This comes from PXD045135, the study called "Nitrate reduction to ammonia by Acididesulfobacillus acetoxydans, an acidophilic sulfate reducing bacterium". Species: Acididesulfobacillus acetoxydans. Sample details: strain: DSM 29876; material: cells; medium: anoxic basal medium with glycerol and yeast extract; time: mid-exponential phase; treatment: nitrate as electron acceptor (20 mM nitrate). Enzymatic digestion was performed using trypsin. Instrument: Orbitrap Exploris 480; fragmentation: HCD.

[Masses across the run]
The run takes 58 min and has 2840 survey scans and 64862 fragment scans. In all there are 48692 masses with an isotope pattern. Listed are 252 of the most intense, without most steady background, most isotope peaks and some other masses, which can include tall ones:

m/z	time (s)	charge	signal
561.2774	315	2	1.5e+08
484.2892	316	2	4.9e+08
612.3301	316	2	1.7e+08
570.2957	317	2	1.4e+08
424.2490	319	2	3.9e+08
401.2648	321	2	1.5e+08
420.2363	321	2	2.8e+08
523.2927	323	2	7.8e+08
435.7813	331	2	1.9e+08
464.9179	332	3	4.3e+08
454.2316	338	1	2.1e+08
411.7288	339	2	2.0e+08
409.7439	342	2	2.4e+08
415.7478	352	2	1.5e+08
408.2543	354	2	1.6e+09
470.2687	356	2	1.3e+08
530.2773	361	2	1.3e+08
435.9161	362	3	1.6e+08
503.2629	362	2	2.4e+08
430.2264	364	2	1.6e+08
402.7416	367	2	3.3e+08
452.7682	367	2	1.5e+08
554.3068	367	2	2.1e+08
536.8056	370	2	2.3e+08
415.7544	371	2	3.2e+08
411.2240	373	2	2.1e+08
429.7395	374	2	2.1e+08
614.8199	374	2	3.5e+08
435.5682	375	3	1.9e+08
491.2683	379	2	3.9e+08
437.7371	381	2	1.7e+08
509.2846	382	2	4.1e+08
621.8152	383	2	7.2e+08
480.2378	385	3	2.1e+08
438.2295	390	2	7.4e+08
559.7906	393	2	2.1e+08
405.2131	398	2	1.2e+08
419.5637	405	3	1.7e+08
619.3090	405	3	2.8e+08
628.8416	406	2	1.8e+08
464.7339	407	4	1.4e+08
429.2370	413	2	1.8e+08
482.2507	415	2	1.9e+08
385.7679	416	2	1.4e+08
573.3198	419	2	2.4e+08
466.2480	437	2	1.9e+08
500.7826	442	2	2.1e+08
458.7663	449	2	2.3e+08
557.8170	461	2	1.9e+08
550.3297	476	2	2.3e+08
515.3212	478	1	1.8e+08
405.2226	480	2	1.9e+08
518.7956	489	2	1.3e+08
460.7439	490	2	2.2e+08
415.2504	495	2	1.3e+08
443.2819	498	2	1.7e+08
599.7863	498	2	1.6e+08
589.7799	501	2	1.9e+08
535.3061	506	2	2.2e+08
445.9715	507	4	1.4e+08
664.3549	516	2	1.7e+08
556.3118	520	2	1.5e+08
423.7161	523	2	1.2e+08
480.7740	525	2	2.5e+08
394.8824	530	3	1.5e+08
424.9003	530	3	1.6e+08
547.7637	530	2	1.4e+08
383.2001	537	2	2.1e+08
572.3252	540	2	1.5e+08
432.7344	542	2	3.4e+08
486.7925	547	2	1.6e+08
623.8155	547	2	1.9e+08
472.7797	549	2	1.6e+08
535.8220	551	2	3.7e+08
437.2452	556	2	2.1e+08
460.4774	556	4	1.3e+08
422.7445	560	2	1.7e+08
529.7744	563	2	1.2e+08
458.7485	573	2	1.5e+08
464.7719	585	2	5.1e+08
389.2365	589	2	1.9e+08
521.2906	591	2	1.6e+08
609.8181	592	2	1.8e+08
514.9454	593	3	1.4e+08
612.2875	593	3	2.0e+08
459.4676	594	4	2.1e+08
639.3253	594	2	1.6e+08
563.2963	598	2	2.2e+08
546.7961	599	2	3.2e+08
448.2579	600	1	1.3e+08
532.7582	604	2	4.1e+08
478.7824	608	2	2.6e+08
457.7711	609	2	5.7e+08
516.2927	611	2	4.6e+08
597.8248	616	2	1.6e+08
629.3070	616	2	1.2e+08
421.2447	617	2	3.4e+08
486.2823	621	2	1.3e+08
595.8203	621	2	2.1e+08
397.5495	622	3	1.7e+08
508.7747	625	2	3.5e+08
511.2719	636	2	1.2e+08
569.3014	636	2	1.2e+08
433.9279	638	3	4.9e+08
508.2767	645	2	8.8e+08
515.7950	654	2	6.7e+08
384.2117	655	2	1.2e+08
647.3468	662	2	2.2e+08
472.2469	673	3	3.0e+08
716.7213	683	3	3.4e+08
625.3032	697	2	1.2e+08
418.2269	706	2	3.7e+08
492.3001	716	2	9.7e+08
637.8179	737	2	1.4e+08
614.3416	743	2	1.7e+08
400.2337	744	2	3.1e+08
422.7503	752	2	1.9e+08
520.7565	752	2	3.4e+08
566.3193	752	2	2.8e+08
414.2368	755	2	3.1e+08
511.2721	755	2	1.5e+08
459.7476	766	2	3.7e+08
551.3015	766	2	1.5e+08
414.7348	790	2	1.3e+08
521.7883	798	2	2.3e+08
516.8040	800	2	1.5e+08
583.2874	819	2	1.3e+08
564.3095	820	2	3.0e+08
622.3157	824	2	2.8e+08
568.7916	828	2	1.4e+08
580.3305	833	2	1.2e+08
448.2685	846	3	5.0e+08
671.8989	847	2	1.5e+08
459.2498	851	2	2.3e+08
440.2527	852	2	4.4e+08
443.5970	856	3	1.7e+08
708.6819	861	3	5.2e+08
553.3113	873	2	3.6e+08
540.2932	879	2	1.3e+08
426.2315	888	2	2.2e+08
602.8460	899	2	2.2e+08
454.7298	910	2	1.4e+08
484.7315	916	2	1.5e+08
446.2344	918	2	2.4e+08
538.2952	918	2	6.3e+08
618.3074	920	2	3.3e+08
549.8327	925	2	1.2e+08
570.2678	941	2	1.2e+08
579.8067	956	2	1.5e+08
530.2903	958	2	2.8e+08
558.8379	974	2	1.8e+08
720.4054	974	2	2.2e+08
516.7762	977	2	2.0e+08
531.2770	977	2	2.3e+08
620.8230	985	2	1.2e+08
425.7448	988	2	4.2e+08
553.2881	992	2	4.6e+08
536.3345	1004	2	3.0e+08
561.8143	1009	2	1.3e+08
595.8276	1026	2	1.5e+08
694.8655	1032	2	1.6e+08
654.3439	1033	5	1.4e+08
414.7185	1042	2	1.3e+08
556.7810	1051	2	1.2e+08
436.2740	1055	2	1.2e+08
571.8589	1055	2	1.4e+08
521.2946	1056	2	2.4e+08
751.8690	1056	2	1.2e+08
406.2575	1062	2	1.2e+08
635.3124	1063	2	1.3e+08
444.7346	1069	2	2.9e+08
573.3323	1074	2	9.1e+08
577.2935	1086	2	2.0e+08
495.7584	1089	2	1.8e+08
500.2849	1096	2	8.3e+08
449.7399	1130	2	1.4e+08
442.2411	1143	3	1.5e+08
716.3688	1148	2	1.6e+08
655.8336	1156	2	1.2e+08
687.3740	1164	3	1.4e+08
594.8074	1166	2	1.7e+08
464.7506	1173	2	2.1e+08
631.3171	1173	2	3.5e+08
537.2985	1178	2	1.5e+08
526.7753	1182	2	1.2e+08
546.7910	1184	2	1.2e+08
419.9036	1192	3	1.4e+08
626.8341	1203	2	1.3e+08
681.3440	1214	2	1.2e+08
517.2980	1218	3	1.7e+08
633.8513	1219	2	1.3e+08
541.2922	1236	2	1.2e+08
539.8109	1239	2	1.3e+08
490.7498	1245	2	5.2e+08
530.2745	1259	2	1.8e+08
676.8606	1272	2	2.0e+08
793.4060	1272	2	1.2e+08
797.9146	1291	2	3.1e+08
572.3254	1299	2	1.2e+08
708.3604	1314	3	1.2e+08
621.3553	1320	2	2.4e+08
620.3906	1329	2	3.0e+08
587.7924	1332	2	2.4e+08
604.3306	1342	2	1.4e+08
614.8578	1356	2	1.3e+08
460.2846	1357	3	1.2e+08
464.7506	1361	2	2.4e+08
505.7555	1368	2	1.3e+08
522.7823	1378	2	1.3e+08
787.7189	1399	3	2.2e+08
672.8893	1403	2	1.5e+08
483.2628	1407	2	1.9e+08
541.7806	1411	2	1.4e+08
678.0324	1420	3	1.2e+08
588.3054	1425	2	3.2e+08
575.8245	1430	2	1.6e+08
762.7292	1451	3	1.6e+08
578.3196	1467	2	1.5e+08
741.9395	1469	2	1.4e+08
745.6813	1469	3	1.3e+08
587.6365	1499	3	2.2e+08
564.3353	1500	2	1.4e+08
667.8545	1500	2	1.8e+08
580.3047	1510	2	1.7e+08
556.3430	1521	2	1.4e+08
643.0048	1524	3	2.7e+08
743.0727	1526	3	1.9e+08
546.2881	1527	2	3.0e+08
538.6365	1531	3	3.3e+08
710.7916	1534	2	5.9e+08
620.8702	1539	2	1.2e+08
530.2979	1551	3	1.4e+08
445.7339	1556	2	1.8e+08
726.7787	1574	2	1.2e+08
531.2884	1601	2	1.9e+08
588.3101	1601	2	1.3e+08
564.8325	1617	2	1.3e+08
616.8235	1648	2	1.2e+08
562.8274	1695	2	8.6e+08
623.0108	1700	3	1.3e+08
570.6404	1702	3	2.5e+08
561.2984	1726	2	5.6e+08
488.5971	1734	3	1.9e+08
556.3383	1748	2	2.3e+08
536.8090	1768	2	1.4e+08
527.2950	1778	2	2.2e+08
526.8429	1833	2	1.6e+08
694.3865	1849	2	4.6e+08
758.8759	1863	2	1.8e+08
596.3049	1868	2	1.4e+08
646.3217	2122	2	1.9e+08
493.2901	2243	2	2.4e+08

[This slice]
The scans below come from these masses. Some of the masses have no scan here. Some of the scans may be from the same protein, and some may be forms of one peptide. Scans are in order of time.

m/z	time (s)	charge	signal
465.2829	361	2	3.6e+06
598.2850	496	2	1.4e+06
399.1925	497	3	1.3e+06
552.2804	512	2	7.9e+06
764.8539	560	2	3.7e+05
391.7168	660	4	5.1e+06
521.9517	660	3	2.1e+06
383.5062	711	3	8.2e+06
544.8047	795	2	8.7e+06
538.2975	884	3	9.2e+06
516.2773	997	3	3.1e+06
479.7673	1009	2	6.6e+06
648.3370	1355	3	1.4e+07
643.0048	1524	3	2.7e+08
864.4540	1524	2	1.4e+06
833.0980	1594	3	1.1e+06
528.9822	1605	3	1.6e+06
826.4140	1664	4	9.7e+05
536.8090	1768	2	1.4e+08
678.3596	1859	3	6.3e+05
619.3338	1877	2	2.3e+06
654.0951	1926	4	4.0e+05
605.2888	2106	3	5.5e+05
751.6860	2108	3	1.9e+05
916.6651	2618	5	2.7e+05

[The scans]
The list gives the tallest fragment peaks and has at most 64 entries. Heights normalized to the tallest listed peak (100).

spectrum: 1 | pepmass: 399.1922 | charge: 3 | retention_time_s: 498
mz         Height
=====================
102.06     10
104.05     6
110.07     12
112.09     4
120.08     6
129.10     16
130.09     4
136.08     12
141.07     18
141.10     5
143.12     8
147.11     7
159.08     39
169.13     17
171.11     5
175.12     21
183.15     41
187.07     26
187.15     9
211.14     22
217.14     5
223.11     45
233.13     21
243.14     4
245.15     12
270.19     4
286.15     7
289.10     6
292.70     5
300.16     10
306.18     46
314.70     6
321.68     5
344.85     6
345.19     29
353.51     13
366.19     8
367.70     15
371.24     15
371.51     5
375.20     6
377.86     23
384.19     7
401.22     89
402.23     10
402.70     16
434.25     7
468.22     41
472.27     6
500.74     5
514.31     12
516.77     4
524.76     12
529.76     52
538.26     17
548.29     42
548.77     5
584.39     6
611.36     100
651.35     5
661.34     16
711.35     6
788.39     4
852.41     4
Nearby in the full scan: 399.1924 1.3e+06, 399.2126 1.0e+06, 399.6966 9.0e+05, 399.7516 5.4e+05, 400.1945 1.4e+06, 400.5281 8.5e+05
Fragment annotation: 468.22 = y8²⁺; 345.19 = y6²⁺; 377.86 = p-CH4SO³⁺; 233.13 = a2; 175.12 = y1; 402.70 = y7²⁺; 524.76 = y9²⁺; 245.15 = y4²⁺; 102.06 = imm E; 472.27 = y4-NH3; 104.05 = imm M; 112.09 = imm R-NH3
Interpretation: M[Oxidation]LMDAETGRR (prob. 0.99)
Protein: Cyclic pyranopterin phosphate synthase (DEACI_0403, A0A8S0XAG3)

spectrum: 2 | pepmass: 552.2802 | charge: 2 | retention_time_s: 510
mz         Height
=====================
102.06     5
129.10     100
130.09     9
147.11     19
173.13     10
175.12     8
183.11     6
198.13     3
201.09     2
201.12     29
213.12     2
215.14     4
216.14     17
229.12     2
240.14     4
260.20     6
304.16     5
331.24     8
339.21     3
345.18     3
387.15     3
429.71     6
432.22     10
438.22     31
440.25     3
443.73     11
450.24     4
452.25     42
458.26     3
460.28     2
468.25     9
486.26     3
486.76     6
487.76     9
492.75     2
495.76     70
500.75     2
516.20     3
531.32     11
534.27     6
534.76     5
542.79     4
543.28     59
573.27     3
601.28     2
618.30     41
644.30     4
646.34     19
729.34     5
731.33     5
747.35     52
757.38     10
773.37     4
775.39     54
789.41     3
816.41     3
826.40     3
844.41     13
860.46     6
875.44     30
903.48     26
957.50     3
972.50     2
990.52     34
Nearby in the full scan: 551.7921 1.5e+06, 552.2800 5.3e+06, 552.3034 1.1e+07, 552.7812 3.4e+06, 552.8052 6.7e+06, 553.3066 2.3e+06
Fragment annotation: 543.28 = p-H2O²⁺; 747.35 = y5; 618.30 = y4; 438.22 = y6²⁺; 875.44 = y6; 201.12 = a2; 432.22 = y3; 468.25 = b4-H2O; 487.76 = y7²⁺; 175.12 = y1; 429.71 = y6-NH3²⁺; 304.16 = y2; 729.34 = y5-H2O; 102.06 = a1; 458.26 = a4; 339.21 = b3-H2O; 486.26 = b4; 229.12 = b2; 601.28 = y4-NH3
Interpretation: EVKEWQER (prob. 0.99)
Protein: 4Fe4S-binding SPASM domain protein (DEACI_2036, A0A8S0WGU8)

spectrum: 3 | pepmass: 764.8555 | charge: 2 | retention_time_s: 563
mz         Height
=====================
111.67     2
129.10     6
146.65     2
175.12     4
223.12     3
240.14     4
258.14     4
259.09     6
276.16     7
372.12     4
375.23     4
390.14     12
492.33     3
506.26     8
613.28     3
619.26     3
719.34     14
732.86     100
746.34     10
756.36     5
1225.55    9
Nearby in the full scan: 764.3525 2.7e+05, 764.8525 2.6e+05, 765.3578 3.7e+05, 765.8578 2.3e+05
Fragment annotation: 732.86 = p-CH4SO²⁺; 1225.55 = b11; 175.12 = y1; 240.14 = b2-CH4SO; 613.28 = b11²⁺
Interpretation: M[Oxidation]RPFANGQGSYER (prob. 0.60)
Protein: Cyclic pyranopterin phosphate synthase (DEACI_0403, A0A8S0XAG3), if the peptide is right

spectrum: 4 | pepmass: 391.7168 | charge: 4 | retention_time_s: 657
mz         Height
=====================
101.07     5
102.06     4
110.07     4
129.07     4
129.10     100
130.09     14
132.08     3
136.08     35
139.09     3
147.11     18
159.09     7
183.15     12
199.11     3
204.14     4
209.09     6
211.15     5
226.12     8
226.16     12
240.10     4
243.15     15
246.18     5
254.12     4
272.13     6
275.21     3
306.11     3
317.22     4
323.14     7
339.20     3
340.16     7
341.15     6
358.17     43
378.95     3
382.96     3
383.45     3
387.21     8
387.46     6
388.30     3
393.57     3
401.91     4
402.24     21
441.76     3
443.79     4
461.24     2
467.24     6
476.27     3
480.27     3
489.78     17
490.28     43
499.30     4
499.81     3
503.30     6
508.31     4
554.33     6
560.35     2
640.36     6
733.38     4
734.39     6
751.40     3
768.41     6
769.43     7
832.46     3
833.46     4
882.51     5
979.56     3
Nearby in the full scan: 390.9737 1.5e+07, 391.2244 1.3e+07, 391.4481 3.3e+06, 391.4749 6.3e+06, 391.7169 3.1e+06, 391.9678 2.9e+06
Fragment annotation: 129.10 = y1-H2O; 358.17 = a3; 136.08 = imm Y; 147.11 = y1; 130.09 = y1-NH3; 387.21 = p-H2O⁴⁺; 387.46 = p-NH3⁴⁺; 101.07 = a1; 240.10 = b2-NH3; 508.31 = y8²⁺; 102.06 = imm E; 443.79 = y7²⁺; 499.30 = y8-H2O²⁺; 388.30 = y3; 339.20 = y8³⁺; 275.21 = y2; 393.57 = y9³⁺
Interpretation: QQEYEKLQEIKK (prob. 0.99)
Protein: 4Fe4S-binding SPASM domain protein (DEACI_2036, A0A8S0WGU8)

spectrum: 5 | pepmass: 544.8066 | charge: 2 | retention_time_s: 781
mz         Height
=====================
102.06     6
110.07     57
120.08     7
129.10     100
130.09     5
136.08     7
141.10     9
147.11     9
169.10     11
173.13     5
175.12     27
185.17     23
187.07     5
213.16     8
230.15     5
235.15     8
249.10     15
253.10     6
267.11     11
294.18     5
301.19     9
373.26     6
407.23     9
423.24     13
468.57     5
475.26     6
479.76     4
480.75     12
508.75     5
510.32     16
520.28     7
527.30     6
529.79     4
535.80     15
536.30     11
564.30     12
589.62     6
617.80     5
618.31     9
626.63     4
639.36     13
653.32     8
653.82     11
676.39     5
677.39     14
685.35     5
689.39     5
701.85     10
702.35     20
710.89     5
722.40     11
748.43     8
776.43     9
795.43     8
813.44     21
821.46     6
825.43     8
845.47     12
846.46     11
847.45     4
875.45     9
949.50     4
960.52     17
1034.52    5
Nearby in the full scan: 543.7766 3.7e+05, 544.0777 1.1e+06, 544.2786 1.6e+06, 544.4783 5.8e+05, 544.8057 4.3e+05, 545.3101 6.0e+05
Fragment annotation: 129.10 = y1-H2O; 110.07 = imm H; 813.44 = y6; 960.52 = y7; 535.80 = p-H2O²⁺; 480.75 = y7²⁺; 536.30 = p-NH3²⁺; 407.23 = y6²⁺; 147.11 = y1; 795.43 = b6; 520.28 = y4; 120.08 = imm F; 102.06 = imm E; 676.39 = y5; 294.18 = y2; 130.09 = y1-NH3
Interpretation: KFHRPEFK (prob. 0.99)
Protein: 4Fe4S-binding SPASM domain protein (DEACI_2036, A0A8S0WGU8)
Another precursor seems to contribute: TKVLKDHEPEHPAAEEEHEHVVR [z=5] - 175.12 = y1; 230.15 = b2; 373.26 = y3; 510.32 = y4; 639.36 = y5; 1034.52 = y8

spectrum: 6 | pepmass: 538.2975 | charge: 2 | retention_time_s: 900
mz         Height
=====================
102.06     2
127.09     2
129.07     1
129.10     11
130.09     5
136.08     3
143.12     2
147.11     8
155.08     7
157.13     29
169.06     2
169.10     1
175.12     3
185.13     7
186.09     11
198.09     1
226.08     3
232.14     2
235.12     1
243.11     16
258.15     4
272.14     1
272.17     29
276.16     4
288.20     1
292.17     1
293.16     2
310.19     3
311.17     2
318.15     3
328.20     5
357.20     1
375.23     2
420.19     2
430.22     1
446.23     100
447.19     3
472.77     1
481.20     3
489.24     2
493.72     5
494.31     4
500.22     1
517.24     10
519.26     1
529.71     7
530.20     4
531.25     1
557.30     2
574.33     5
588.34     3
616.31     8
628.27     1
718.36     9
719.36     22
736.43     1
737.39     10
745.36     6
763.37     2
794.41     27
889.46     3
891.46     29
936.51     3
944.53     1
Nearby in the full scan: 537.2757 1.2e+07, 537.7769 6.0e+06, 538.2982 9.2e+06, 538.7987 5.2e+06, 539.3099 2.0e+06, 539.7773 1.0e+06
Fragment annotation: 446.23 = y8²⁺; 891.46 = y8; 157.13 = a2; 794.41 = y7; 129.10 = y1-H2O; 517.24 = internal PGYQA; 737.39 = y6; 616.31 = internal PGYQAV; 147.11 = y1; 155.08 = internal PG; 185.13 = b2; 130.09 = y1-NH3; 574.33 = y5; 276.16 = y2; 258.15 = y2-H2O; 136.08 = imm Y; 318.15 = internal PGY; 557.30 = y5-NH3; 127.09 = internal PG-CO; 375.23 = y3; 102.06 = imm E; 420.19 = internal GYQA
Interpretation: AIPGYQAVEK (prob. 0.99)
Protein: Heme-binding protein A (DEACI_2838, A0A8S0Y3K4)

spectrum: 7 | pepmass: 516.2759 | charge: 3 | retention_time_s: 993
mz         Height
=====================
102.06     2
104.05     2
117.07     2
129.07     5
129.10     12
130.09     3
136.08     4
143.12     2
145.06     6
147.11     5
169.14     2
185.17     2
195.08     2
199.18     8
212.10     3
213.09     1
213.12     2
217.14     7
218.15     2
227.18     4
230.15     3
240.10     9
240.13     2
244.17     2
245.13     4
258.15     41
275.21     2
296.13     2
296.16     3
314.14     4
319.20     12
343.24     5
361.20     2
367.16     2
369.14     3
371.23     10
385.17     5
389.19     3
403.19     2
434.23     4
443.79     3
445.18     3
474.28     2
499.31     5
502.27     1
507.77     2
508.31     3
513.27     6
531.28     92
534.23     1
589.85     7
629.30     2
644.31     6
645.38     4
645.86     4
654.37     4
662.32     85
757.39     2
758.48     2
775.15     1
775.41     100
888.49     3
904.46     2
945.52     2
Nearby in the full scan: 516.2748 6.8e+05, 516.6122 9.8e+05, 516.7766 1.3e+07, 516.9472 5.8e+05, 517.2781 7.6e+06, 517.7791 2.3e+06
Against scan 4, the neutral mass is about 17.03 Da lighter. Shared peaks include scan 4's y1, y2, y7²⁺ and y8²⁺.
Fragment annotation: 129.10 = y1-H2O; 371.23 = y6-NH3²⁺; 240.10 = b2; 589.85 = y9²⁺; 147.11 = y1; 499.31 = y8-H2O²⁺; 654.37 = y10²⁺; 136.08 = imm Y; 645.86 = y10-NH3²⁺; 369.14 = b3; 443.79 = y7²⁺; 508.31 = y8²⁺; 212.10 = a2; 130.09 = y1-NH3; 758.48 = y6; 275.21 = y2; 102.06 = imm E
Interpretation: [Gln->pyro-Glu]-QQEYEKLQEIKK (prob. 0.90)
Protein: 4Fe4S-binding SPASM domain protein (DEACI_2036, A0A8S0WGU8)
Another precursor seems to contribute: SGIIMPDTAK [z=2] - 145.06 = b2; 218.15 = y2; 258.15 = b3; 319.20 = y3; 434.23 = y4; 531.28 = y5; 662.32 = y6; 775.41 = y7; 888.49 = y8; 945.52 = y9

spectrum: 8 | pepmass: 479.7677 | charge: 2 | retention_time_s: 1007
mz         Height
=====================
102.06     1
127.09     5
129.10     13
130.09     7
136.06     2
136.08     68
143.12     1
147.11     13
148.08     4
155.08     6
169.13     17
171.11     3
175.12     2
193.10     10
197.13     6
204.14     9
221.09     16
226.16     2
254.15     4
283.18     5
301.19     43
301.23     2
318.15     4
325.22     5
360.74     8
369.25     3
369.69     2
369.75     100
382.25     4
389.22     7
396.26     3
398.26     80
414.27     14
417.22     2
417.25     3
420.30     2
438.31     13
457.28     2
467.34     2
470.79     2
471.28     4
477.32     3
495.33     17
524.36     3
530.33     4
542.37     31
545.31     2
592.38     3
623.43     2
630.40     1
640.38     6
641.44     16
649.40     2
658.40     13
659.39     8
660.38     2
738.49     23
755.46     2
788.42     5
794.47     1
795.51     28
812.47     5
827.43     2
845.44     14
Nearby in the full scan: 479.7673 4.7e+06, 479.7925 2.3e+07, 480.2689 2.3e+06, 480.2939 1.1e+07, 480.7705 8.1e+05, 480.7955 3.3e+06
Fragment annotation: 845.44 = y7; 788.42 = y6; 530.33 = y4; 171.11 = b2; 417.25 = y3; 175.12 = y1; 827.43 = y7-H2O; 102.06 = imm E; 143.12 = a2
Interpretation: LGEEIIER (prob. 0.90)
Protein: Cyclic pyranopterin phosphate synthase (DEACI_0403, A0A8S0XAG3)

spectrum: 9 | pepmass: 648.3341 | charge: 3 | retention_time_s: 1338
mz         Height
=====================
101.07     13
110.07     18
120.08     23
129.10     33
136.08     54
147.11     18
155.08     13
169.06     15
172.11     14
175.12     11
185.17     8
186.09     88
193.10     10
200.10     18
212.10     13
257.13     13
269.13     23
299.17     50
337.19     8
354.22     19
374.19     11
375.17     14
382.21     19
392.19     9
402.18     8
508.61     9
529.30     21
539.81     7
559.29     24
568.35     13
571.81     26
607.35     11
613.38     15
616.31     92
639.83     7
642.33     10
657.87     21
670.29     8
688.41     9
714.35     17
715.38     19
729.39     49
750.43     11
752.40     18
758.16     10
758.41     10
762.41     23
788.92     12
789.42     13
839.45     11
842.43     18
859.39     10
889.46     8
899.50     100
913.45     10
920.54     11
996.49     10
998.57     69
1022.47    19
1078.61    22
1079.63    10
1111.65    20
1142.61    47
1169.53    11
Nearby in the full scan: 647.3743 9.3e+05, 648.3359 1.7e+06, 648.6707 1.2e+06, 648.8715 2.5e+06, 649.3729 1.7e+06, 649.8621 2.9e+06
Fragment annotation: 136.08 = imm Y; 1142.61 = y10; 129.10 = y1-H2O; 571.81 = y10²⁺; 269.13 = internal PNG; 762.41 = y14²⁺; 1078.61 = y10-CH4SO; 382.21 = internal PNGL; 752.40 = y6; 110.07 = imm H; 147.11 = y1; 200.10 = b2; 375.17 = internal YPN; 172.11 = a2; 101.07 = a1; 257.13 = b3; 642.33 = p-H2O³⁺; 402.18 = b4-H2O; 889.46 = y7; 539.81 = y10-CH4SO²⁺
Interpretation: QAGYPNGLPGVHPM[Oxidation]VYVK (prob. 0.90)
Protein: Heme-binding protein A (DEACI_2838, A0A8S0Y3K4)
Another precursor seems to contribute: GQIVGLLGPNGSGK [z=2] - 186.09 = b2; 299.17 = b3; 559.29 = y6; 568.35 = b6; 616.31 = y7; 729.39 = y8; 899.50 = y10; 998.57 = y11; 1111.65 = y12

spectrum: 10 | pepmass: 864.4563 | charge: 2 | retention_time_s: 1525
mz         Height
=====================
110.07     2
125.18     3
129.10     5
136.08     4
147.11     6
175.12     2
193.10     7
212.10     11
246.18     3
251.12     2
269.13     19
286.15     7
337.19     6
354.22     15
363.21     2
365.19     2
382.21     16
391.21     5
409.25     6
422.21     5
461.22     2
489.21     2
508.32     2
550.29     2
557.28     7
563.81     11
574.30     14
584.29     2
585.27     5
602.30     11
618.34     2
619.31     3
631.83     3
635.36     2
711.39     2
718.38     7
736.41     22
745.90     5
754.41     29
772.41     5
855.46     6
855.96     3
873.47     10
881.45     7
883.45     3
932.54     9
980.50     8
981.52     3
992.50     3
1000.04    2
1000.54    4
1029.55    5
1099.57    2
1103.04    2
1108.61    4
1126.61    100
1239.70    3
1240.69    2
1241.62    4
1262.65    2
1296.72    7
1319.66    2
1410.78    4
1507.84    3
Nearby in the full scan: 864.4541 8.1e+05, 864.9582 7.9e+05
Fragment annotation: 1126.61 = y10; 754.41 = y14²⁺; 736.41 = y6; 269.13 = internal PNG; 382.21 = internal PNGL; 574.30 = a6; 563.81 = y10²⁺; 602.30 = b6; 212.10 = internal PN; 873.47 = y7; 193.10 = a2; 1296.72 = y12; 409.25 = y3; 147.11 = y1; 585.27 = b6-NH3; 745.90 = y14-NH3²⁺; 129.10 = y1-H2O; 136.08 = imm Y; 1410.78 = y13; 1239.70 = y11; 992.50 = b10; 246.18 = y2; 489.21 = b5; 110.07 = imm H; 1319.66 = b13; 584.29 = b6-H2O; 461.22 = a5; 508.32 = y4
Interpretation: GYPNGLPGVHPMVYVK (prob. 0.99)
Protein: Heme-binding protein A (DEACI_2838, A0A8S0Y3K4)

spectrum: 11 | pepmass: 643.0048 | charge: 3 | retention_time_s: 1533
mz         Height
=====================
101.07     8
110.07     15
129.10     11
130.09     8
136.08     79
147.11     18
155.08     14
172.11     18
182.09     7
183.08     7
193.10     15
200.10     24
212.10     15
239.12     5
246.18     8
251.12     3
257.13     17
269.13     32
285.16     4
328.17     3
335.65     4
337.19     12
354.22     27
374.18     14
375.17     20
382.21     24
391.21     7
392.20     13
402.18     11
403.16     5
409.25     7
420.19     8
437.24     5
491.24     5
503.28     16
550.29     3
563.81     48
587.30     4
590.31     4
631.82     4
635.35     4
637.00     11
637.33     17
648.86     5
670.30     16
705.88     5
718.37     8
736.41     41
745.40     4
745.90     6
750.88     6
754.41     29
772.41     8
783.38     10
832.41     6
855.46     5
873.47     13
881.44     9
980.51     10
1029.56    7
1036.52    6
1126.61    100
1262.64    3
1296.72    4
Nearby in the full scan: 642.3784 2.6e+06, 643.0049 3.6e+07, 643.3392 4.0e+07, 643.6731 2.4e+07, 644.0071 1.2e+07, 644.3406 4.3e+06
Compared with scan 9, the neutral mass is about 15.99 Da lighter. The peaks in common include that scan's b2, b3 and y1. Shifted by that mass, divided by the ion's charge: that scan's y6 to 736.41, y7 to 873.47, y10 to 1126.61, y10²⁺ to 563.81, y14²⁺ to 754.41.
Fragment annotation: 1126.61 = y10; 136.08 = imm Y; 563.81 = y10²⁺; 736.41 = y6; 269.13 = internal PNG; 754.41 = y14²⁺; 382.21 = internal PNGL; 200.10 = b2; 375.17 = internal YPN; 172.11 = a2; 147.11 = y1; 257.13 = b3; 637.33 = p-NH3³⁺; 670.30 = b7-H2O; 212.10 = internal PN; 110.07 = imm H; 155.08 = internal PG; 873.47 = y7; 392.20 = a4; 402.18 = b4-H2O; 637.00 = p-H2O³⁺; 129.10 = y1-H2O; 783.38 = b8-H2O; 130.09 = y1-NH3; 101.07 = a1; 420.19 = b4; 246.18 = y2; 391.21 = internal PGVH; 409.25 = y3; 1029.56 = y9; 183.08 = b2-NH3; 182.09 = b2-H2O; 1036.52 = b11-H2O; 750.88 = b15-H2O²⁺; 832.41 = b16-H2O²⁺; 745.90 = y14-NH3²⁺; 491.24 = internal PMVY; 437.24 = y7²⁺; 403.16 = b4-NH3; 648.86 = y12²⁺; 705.88 = y13²⁺; 239.12 = b3-H2O; 285.16 = internal NGL; 587.30 = b12-H2O²⁺; 1296.72 = y12; 328.17 = internal PMV
Interpretation: QAGYPNGLPGVHPMVYVK (prob. 0.99)
Protein: Heme-binding protein A (DEACI_2838, A0A8S0Y3K4)

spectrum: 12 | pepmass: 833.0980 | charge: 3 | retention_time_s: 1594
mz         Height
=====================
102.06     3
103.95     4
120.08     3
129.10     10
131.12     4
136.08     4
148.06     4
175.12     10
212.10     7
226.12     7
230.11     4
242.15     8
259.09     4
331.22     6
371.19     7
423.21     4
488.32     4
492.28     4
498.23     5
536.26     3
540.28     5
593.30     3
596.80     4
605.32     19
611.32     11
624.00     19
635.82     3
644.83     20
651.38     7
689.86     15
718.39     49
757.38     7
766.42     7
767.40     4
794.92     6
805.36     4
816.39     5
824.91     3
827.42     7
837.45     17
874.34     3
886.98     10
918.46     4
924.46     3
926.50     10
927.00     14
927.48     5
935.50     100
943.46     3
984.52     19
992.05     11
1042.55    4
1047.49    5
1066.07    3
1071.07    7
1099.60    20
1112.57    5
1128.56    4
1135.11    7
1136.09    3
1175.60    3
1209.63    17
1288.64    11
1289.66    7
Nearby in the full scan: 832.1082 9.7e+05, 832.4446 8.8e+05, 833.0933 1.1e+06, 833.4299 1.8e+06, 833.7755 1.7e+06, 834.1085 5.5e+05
Fragment annotation: 644.83 = b12²⁺; 605.32 = y10²⁺; 984.52 = y8; 837.45 = y7; 1209.63 = y10; 1288.64 = b12; 175.12 = y1; 242.15 = b2; 766.42 = y6; 651.38 = y5; 757.38 = b14²⁺; 827.42 = p-NH3³⁺; 371.19 = b3; 1112.57 = y9; 596.80 = y10-NH3²⁺; 136.08 = imm Y; 488.32 = y4; 1128.56 = y20²⁺; 635.82 = b12-H2O²⁺; 102.06 = imm E; 120.08 = imm F; 943.46 = y17²⁺
Interpretation: LQEIKKDGSSSDPQFADYLLSR (prob. 0.99)
Protein: 4Fe4S-binding SPASM domain protein (DEACI_2036, A0A8S0WGU8)

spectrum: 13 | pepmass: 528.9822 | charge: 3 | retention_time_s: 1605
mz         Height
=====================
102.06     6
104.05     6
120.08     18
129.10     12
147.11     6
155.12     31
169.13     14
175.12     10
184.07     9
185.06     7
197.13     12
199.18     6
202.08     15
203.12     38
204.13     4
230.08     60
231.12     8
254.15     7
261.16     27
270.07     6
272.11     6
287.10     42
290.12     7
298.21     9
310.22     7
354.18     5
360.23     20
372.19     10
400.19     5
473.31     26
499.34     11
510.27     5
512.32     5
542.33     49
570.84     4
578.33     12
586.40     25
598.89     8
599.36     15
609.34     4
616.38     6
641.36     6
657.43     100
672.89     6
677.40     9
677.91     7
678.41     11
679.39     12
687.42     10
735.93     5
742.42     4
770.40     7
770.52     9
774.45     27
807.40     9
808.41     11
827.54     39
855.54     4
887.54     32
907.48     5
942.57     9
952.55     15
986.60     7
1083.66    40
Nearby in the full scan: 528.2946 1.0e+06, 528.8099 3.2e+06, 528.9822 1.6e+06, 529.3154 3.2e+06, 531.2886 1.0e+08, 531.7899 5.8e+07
Fragment annotation: 542.33 = y10²⁺; 1083.66 = y10; 203.12 = a2; 887.54 = y8; 774.45 = y7; 599.36 = y5-NH3; 678.41 = y13²⁺ 13C; 687.42 = y6; 175.12 = y1; 231.12 = b2; 986.60 = y9; 677.91 = y13²⁺; 290.12 = internal MGT; 310.22 = internal LPV; 616.38 = y5; 104.05 = imm M; 102.06 = imm E; 272.11 = internal MGT-H2O
Interpretation: VMGTLPVLSAAEIKR (prob. 0.99)
Protein: Cyclic pyranopterin phosphate synthase (DEACI_0403, A0A8S0XAG3)
Another precursor seems to contribute: NDGIAILVGGK [z=2] - 147.11 = y1; 204.13 = y2; 230.08 = b2; 261.16 = y3; 287.10 = b3; 360.23 = y4; 400.19 = b4; 473.31 = y5; 586.40 = y6; 657.43 = y7; 827.54 = y9; 942.57 = y10

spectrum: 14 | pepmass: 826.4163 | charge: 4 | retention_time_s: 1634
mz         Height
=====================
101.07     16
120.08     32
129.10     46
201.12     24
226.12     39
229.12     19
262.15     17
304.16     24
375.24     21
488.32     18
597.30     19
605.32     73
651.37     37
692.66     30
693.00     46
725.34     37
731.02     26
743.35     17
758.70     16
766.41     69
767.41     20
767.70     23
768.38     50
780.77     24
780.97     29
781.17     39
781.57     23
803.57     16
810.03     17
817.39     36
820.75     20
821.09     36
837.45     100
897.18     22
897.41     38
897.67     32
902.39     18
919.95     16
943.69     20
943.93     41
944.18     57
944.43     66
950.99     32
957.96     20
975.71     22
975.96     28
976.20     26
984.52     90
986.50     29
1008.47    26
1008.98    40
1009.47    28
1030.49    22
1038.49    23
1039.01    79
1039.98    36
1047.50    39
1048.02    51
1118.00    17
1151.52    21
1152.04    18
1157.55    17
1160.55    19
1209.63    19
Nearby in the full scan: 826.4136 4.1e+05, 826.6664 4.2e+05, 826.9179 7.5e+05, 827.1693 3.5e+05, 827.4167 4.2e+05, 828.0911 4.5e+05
Against scan 12, the neutral mass is about 805.36 Da heavier. The peaks in common include that scan's y4, y5, y6, y7, y8, y10 and y10²⁺. Moved by the same mass: scan 12's b2 to 1047.50 (b8 here).
Fragment annotation: 837.45 = y7; 984.52 = y8; 1039.01 = b18-NH3²⁺; 605.32 = y10²⁺; 766.41 = y6; 1047.50 = b8; 651.37 = y5; 120.08 = imm F; 731.02 = b19³⁺; 1038.49 = b18-H2O²⁺; 1030.49 = b8-NH3; 1151.52 = b20-NH3²⁺; 375.24 = y3; 1209.63 = y10; 488.32 = y4; 262.15 = y2; 101.07 = a1
Interpretation: QQEYEKLQEIKKDGSSSDPQFADYLLSR (prob. 0.90)
Protein: 4Fe4S-binding SPASM domain protein (DEACI_2036, A0A8S0WGU8)

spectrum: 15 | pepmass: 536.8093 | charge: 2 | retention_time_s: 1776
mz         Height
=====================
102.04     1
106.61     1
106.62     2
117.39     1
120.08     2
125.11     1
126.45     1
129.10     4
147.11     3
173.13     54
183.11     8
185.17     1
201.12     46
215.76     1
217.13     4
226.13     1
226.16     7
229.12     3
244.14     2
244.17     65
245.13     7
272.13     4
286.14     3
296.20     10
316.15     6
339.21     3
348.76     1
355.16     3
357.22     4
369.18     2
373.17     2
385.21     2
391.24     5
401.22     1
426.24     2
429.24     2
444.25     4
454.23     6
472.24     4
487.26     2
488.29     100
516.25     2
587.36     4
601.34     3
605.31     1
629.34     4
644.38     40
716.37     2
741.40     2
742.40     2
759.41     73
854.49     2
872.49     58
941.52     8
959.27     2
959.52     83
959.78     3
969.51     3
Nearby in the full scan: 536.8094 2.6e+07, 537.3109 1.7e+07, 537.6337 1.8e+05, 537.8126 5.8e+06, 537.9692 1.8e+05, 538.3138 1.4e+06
Fragment annotation: 488.29 = y4; 959.52 = y9; 759.41 = y7; 244.17 = y2; 872.49 = y8; 173.13 = a2; 201.12 = b2; 644.38 = y6; 296.20 = b3-H2O; 941.52 = y9-H2O; 183.11 = b2-H2O; 245.13 = internal PF; 226.16 = y2-H2O; 316.15 = internal SLD; 391.24 = y3; 129.10 = y1-H2O; 217.13 = internal PF-CO; 272.13 = internal DGV; 587.36 = y5; 229.12 = internal LD; 286.14 = internal LDG; 147.11 = y1; 429.24 = b4; 373.17 = internal SLDG; 385.21 = internal LDGV; 369.18 = internal DGVP; 120.08 = imm F; 741.40 = y7-H2O; 401.22 = internal GVPF
Interpretation: ISLDGVPFPK (prob. 0.99)
Protein: Heme-binding protein A (DEACI_2838, A0A8S0Y3K4)

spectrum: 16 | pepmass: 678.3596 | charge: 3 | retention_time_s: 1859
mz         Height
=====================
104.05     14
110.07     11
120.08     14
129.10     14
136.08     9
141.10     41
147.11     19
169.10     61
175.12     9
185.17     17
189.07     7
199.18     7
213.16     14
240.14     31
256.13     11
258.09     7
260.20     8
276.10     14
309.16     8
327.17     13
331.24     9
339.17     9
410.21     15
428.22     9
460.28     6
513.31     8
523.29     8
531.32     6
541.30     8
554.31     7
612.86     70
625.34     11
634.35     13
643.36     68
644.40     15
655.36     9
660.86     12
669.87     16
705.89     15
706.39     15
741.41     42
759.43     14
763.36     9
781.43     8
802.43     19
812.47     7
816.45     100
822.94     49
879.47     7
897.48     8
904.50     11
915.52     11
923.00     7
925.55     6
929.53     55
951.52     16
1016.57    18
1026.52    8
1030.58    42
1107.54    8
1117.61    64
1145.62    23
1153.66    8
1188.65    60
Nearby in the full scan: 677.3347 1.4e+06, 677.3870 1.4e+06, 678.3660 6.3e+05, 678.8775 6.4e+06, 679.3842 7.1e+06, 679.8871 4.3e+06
Fragment annotation: 612.86 = y10²⁺; 822.94 = y14²⁺; 741.41 = y13²⁺; 951.52 = y17²⁺; 706.39 = y12²⁺ 13C; 705.89 = y12²⁺; 104.05 = imm M; 276.10 = b3; 136.08 = imm Y; 175.12 = y1; 189.07 = b2; 258.09 = b3-H2O; 879.47 = y15²⁺; 923.00 = y16²⁺
Interpretation: MGSLYAADPLELNRDLVR (prob. 0.90)
Protein: Cyclic pyranopterin phosphate synthase (DEACI_0403, A0A8S0XAG3)
Another precursor seems to contribute: APASTIGDLAEALK [z=2] - 147.11 = y1; 169.10 = b2; 240.14 = b3; 260.20 = y2; 327.17 = b4; 331.24 = y3; 460.28 = y4; 531.32 = y5; 541.30 = b6; 644.40 = y6; 759.43 = y7; 816.45 = y8; 897.48 = b10; 929.53 = y9; 1026.52 = b11; 1030.58 = y10; 1117.61 = y11; 1188.65 = y12

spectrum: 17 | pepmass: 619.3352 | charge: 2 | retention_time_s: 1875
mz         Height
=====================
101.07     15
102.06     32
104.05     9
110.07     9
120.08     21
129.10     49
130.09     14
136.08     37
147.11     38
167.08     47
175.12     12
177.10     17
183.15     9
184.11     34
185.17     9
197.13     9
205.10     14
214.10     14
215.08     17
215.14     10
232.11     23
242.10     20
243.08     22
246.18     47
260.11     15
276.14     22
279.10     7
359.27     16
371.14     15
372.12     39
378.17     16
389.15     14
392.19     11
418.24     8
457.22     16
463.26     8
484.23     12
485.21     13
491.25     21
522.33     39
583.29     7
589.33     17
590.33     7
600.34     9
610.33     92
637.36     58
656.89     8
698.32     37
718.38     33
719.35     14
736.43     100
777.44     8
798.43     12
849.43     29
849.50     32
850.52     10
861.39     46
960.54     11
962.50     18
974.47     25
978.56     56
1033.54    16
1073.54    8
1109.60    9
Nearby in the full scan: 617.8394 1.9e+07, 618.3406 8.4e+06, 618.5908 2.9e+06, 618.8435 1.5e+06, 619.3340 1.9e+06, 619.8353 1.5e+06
Fragment annotation: 736.43 = y6; 610.33 = p-H2O²⁺; 637.36 = y5; 978.56 = y8; 129.10 = y1-H2O; 246.18 = y2; 861.39 = b7-H2O; 372.12 = b3-NH3; 522.33 = y4; 147.11 = y1; 698.32 = b6-H2O; 136.08 = imm Y; 849.50 = y7; 102.06 = imm E; 974.47 = b8-H2O; 232.11 = a2; 243.08 = b2-NH3; 491.25 = internal IVDY; 242.10 = b2-H2O; 378.17 = internal VDY; 359.27 = y3; 371.14 = b3-H2O; 101.07 = a1; 260.11 = b2; 389.15 = b3; 130.09 = y1-NH3; 485.21 = b4-NH3; 484.23 = b4-H2O; 960.54 = y8-H2O; 392.19 = internal DYI; 104.05 = imm M; 1109.60 = y9; 1073.54 = b9-H2O; 279.10 = internal DY; 583.29 = b5-H2O
Interpretation: QMEIVDYIVK (prob. 0.99)
Protein: 4Fe4S-binding SPASM domain protein (DEACI_2036, A0A8S0WGU8)
Another precursor seems to contribute: GFALMESVVER [z=2] - 175.12 = y1; 205.10 = b2; 276.14 = b3; 589.33 = y5; 718.38 = y6; 962.50 = y8; 1033.54 = y9

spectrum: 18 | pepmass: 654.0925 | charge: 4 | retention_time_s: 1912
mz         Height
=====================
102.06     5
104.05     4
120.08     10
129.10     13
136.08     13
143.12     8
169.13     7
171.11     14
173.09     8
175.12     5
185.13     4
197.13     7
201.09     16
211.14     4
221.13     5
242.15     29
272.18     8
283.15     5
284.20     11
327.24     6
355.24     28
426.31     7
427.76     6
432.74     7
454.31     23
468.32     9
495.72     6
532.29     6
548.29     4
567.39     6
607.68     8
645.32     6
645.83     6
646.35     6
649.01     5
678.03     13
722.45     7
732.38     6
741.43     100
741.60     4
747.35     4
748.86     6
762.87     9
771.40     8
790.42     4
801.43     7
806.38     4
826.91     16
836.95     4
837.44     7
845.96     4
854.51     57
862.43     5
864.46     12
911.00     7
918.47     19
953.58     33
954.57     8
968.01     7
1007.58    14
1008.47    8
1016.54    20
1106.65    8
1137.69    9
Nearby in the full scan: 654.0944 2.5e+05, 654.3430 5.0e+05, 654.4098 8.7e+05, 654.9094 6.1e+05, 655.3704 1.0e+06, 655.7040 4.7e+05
Fragment annotation: 1016.54 = y16²⁺; 918.47 = y14²⁺; 171.11 = b2; 136.08 = imm Y; 678.03 = y16³⁺; 120.08 = imm F; 143.12 = a2; 801.43 = y12²⁺; 968.01 = y15²⁺; 732.38 = y17³⁺; 102.06 = imm E; 175.12 = y1; 747.35 = y5; 836.95 = y13²⁺
Interpretation: LGTFYPVYALQEKEVKEWQER (prob. 0.90)
Protein: 4Fe4S-binding SPASM domain protein (DEACI_2036, A0A8S0WGU8)

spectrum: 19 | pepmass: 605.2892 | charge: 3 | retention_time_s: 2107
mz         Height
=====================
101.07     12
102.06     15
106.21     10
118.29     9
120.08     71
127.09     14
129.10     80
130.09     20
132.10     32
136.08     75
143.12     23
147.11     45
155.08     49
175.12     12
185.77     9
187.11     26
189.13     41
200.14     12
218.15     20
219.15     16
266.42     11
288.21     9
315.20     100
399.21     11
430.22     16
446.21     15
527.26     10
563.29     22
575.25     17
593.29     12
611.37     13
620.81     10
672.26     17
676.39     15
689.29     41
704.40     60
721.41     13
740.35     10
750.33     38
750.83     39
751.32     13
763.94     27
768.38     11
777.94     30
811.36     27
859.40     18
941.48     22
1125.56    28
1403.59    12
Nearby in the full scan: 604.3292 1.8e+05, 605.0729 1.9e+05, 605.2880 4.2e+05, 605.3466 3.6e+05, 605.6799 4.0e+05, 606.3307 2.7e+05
Fragment annotation: 315.20 = y3; 129.10 = y1-H2O; 136.08 = imm Y; 155.08 = b2; 147.11 = y1; 689.29 = b6; 750.83 = b13²⁺ 13C; 750.33 = b13²⁺; 1125.56 = y10; 941.48 = y8; 563.29 = y10²⁺; 218.15 = y2; 130.09 = y1-NH3; 672.26 = b6-NH3; 575.25 = b5; 102.06 = imm E; 446.21 = b4; 127.09 = a2; 200.14 = y2-H2O; 101.07 = imm Q; 593.29 = y5; 740.35 = y13-NH3²⁺
Interpretation: PGYQENPSGYKYDPAK (prob. 0.99)
Protein: Heme-binding protein A (DEACI_2838, A0A8S0Y3K4)

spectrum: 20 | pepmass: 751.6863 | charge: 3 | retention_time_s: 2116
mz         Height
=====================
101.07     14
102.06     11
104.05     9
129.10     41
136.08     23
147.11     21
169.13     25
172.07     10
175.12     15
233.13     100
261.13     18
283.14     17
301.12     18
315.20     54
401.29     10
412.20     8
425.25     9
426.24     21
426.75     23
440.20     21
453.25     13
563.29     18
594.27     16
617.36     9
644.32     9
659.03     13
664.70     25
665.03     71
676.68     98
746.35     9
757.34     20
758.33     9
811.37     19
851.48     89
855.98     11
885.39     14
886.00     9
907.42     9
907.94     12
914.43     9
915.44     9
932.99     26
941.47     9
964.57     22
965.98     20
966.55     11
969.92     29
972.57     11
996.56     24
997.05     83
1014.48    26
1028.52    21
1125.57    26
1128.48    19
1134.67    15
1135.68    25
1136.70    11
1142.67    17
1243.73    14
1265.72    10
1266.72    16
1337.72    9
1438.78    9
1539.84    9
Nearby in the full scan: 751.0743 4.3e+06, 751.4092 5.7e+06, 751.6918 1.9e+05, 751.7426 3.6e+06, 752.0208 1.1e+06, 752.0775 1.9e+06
Compared with scan 19, this peptide measures about 439.19 Da heavier. Recurring here: scan 19's y1, y3, y8, y10 and y10²⁺. Moved by the same mass, divided by the ion's charge: that scan's b2 to 594.27 (b6 here), b4 to 885.39 (b8 here), b6 to 1128.48 (b10 here), b13²⁺ to 969.92 (b17²⁺ here).
Fragment annotation: 315.20 = y3; 129.10 = y1-H2O; 969.92 = b17²⁺; 1125.57 = y10; 136.08 = imm Y; 440.20 = b4; 1028.52 = y9; 147.11 = y1; 757.34 = b7; 1128.48 = b10; 563.29 = y10²⁺; 594.27 = b6; 101.07 = imm Q; 885.39 = b8; 102.06 = imm E; 941.47 = y8; 907.42 = y16²⁺; 104.05 = imm M; 412.20 = a4
Interpretation: PPNMPGYQENPSGYKYDPAK (prob. 0.90)
Protein: Heme-binding protein A (DEACI_2838, A0A8S0Y3K4)

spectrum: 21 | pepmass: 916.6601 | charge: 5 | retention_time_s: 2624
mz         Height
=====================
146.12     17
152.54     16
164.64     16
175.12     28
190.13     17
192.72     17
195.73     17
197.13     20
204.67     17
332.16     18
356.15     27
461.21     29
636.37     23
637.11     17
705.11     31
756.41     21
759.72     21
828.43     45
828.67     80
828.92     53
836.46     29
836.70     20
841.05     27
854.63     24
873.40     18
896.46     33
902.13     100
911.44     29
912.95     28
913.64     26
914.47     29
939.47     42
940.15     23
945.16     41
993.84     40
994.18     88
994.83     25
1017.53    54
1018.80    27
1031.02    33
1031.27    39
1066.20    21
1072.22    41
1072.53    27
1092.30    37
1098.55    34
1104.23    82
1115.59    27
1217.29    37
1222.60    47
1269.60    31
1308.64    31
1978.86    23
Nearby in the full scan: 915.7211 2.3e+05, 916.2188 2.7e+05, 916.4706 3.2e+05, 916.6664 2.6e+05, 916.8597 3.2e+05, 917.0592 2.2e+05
Fragment annotation: 902.13 = y22³⁺; 994.18 = y24³⁺ 13C; 1104.23 = y27³⁺; 1017.53 = y16²⁺; 1222.60 = y30³⁺; 993.84 = y24³⁺; 896.46 = b9-H2O; 1269.60 = b12; 461.21 = b4; 914.47 = b9; 175.12 = y1; 356.15 = internal PEE; 756.41 = b7; 332.16 = b3
Interpretation: ISMEPVVASPEEPYAFQPDDLETIRESYDRLGEEIIERR (prob. 0.60)
Protein: Cyclic pyranopterin phosphate synthase (DEACI_0403, A0A8S0XAG3), if the peptide is right

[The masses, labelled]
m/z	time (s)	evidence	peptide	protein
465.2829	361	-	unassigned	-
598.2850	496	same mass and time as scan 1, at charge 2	M[Oxidation]LMDAETGRR	Cyclic pyranopterin phosphate synthase (A0A8S0XAG3)
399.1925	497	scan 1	M[Oxidation]LMDAETGRR	Cyclic pyranopterin phosphate synthase (A0A8S0XAG3)
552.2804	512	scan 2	EVKEWQER	4Fe4S-binding SPASM domain protein (A0A8S0WGU8)
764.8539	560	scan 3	M[Oxidation]RPFANGQGSYER (uncertain)	Cyclic pyranopterin phosphate synthase (A0A8S0XAG3), if the peptide is right
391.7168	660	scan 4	QQEYEKLQEIKK	4Fe4S-binding SPASM domain protein (A0A8S0WGU8)
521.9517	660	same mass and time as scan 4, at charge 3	QQEYEKLQEIKK	4Fe4S-binding SPASM domain protein (A0A8S0WGU8)
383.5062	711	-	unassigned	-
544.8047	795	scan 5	KFHRPEFK	4Fe4S-binding SPASM domain protein (A0A8S0WGU8)
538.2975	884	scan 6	AIPGYQAVEK	Heme-binding protein A (A0A8S0Y3K4)
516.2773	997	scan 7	[Gln->pyro-Glu]-QQEYEKLQEIKK	4Fe4S-binding SPASM domain protein (A0A8S0WGU8)
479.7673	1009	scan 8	LGEEIIER	Cyclic pyranopterin phosphate synthase (A0A8S0XAG3)
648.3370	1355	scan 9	QAGYPNGLPGVHPM[Oxidation]VYVK	Heme-binding protein A (A0A8S0Y3K4)
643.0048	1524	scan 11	QAGYPNGLPGVHPMVYVK	Heme-binding protein A (A0A8S0Y3K4)
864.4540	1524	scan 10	GYPNGLPGVHPMVYVK	Heme-binding protein A (A0A8S0Y3K4)
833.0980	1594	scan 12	LQEIKKDGSSSDPQFADYLLSR	4Fe4S-binding SPASM domain protein (A0A8S0WGU8)
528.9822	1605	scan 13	VMGTLPVLSAAEIKR	Cyclic pyranopterin phosphate synthase (A0A8S0XAG3)
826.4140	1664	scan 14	QQEYEKLQEIKKDGSSSDPQFADYLLSR	4Fe4S-binding SPASM domain protein (A0A8S0WGU8)
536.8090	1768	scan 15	ISLDGVPFPK	Heme-binding protein A (A0A8S0Y3K4)
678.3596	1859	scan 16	MGSLYAADPLELNRDLVR	Cyclic pyranopterin phosphate synthase (A0A8S0XAG3)
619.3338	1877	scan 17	QMEIVDYIVK	4Fe4S-binding SPASM domain protein (A0A8S0WGU8)
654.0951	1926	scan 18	LGTFYPVYALQEKEVKEWQER	4Fe4S-binding SPASM domain protein (A0A8S0WGU8)
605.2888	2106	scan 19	PGYQENPSGYKYDPAK	Heme-binding protein A (A0A8S0Y3K4)
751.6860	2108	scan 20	PPNMPGYQENPSGYKYDPAK	Heme-binding protein A (A0A8S0Y3K4)
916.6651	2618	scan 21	ISMEPVVASPEEPYAFQPDDLETIRESYDRLGEEIIERR (uncertain)	Cyclic pyranopterin phosphate synthase (A0A8S0XAG3), if the peptide is right

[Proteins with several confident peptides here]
- Scans 1, 8, 13 and 16: 4 peptides of Cyclic pyranopterin phosphate synthase (DEACI_0403, A0A8S0XAG3). These scans cover residues 45-59, 135-144, 327-334 and 392-409 of its 476 residues. Scans 3 and 21 may belong here too.
- Scans 2, 4, 5, 7, 12, 14, 17 and 18: 7 peptides of 4Fe4S-binding SPASM domain protein (DEACI_2036, A0A8S0WGU8). These scans cover residues 35-62, 158-167, 317-324 and 372-392 of its 452 residues.
- Scans 6, 9, 10, 11, 15, 19 and 20: 6 peptides of Heme-binding protein A (DEACI_2838, A0A8S0Y3K4). These scans cover residues 361-380, 387-404, 426-435 and 501-510 of its 564 residues.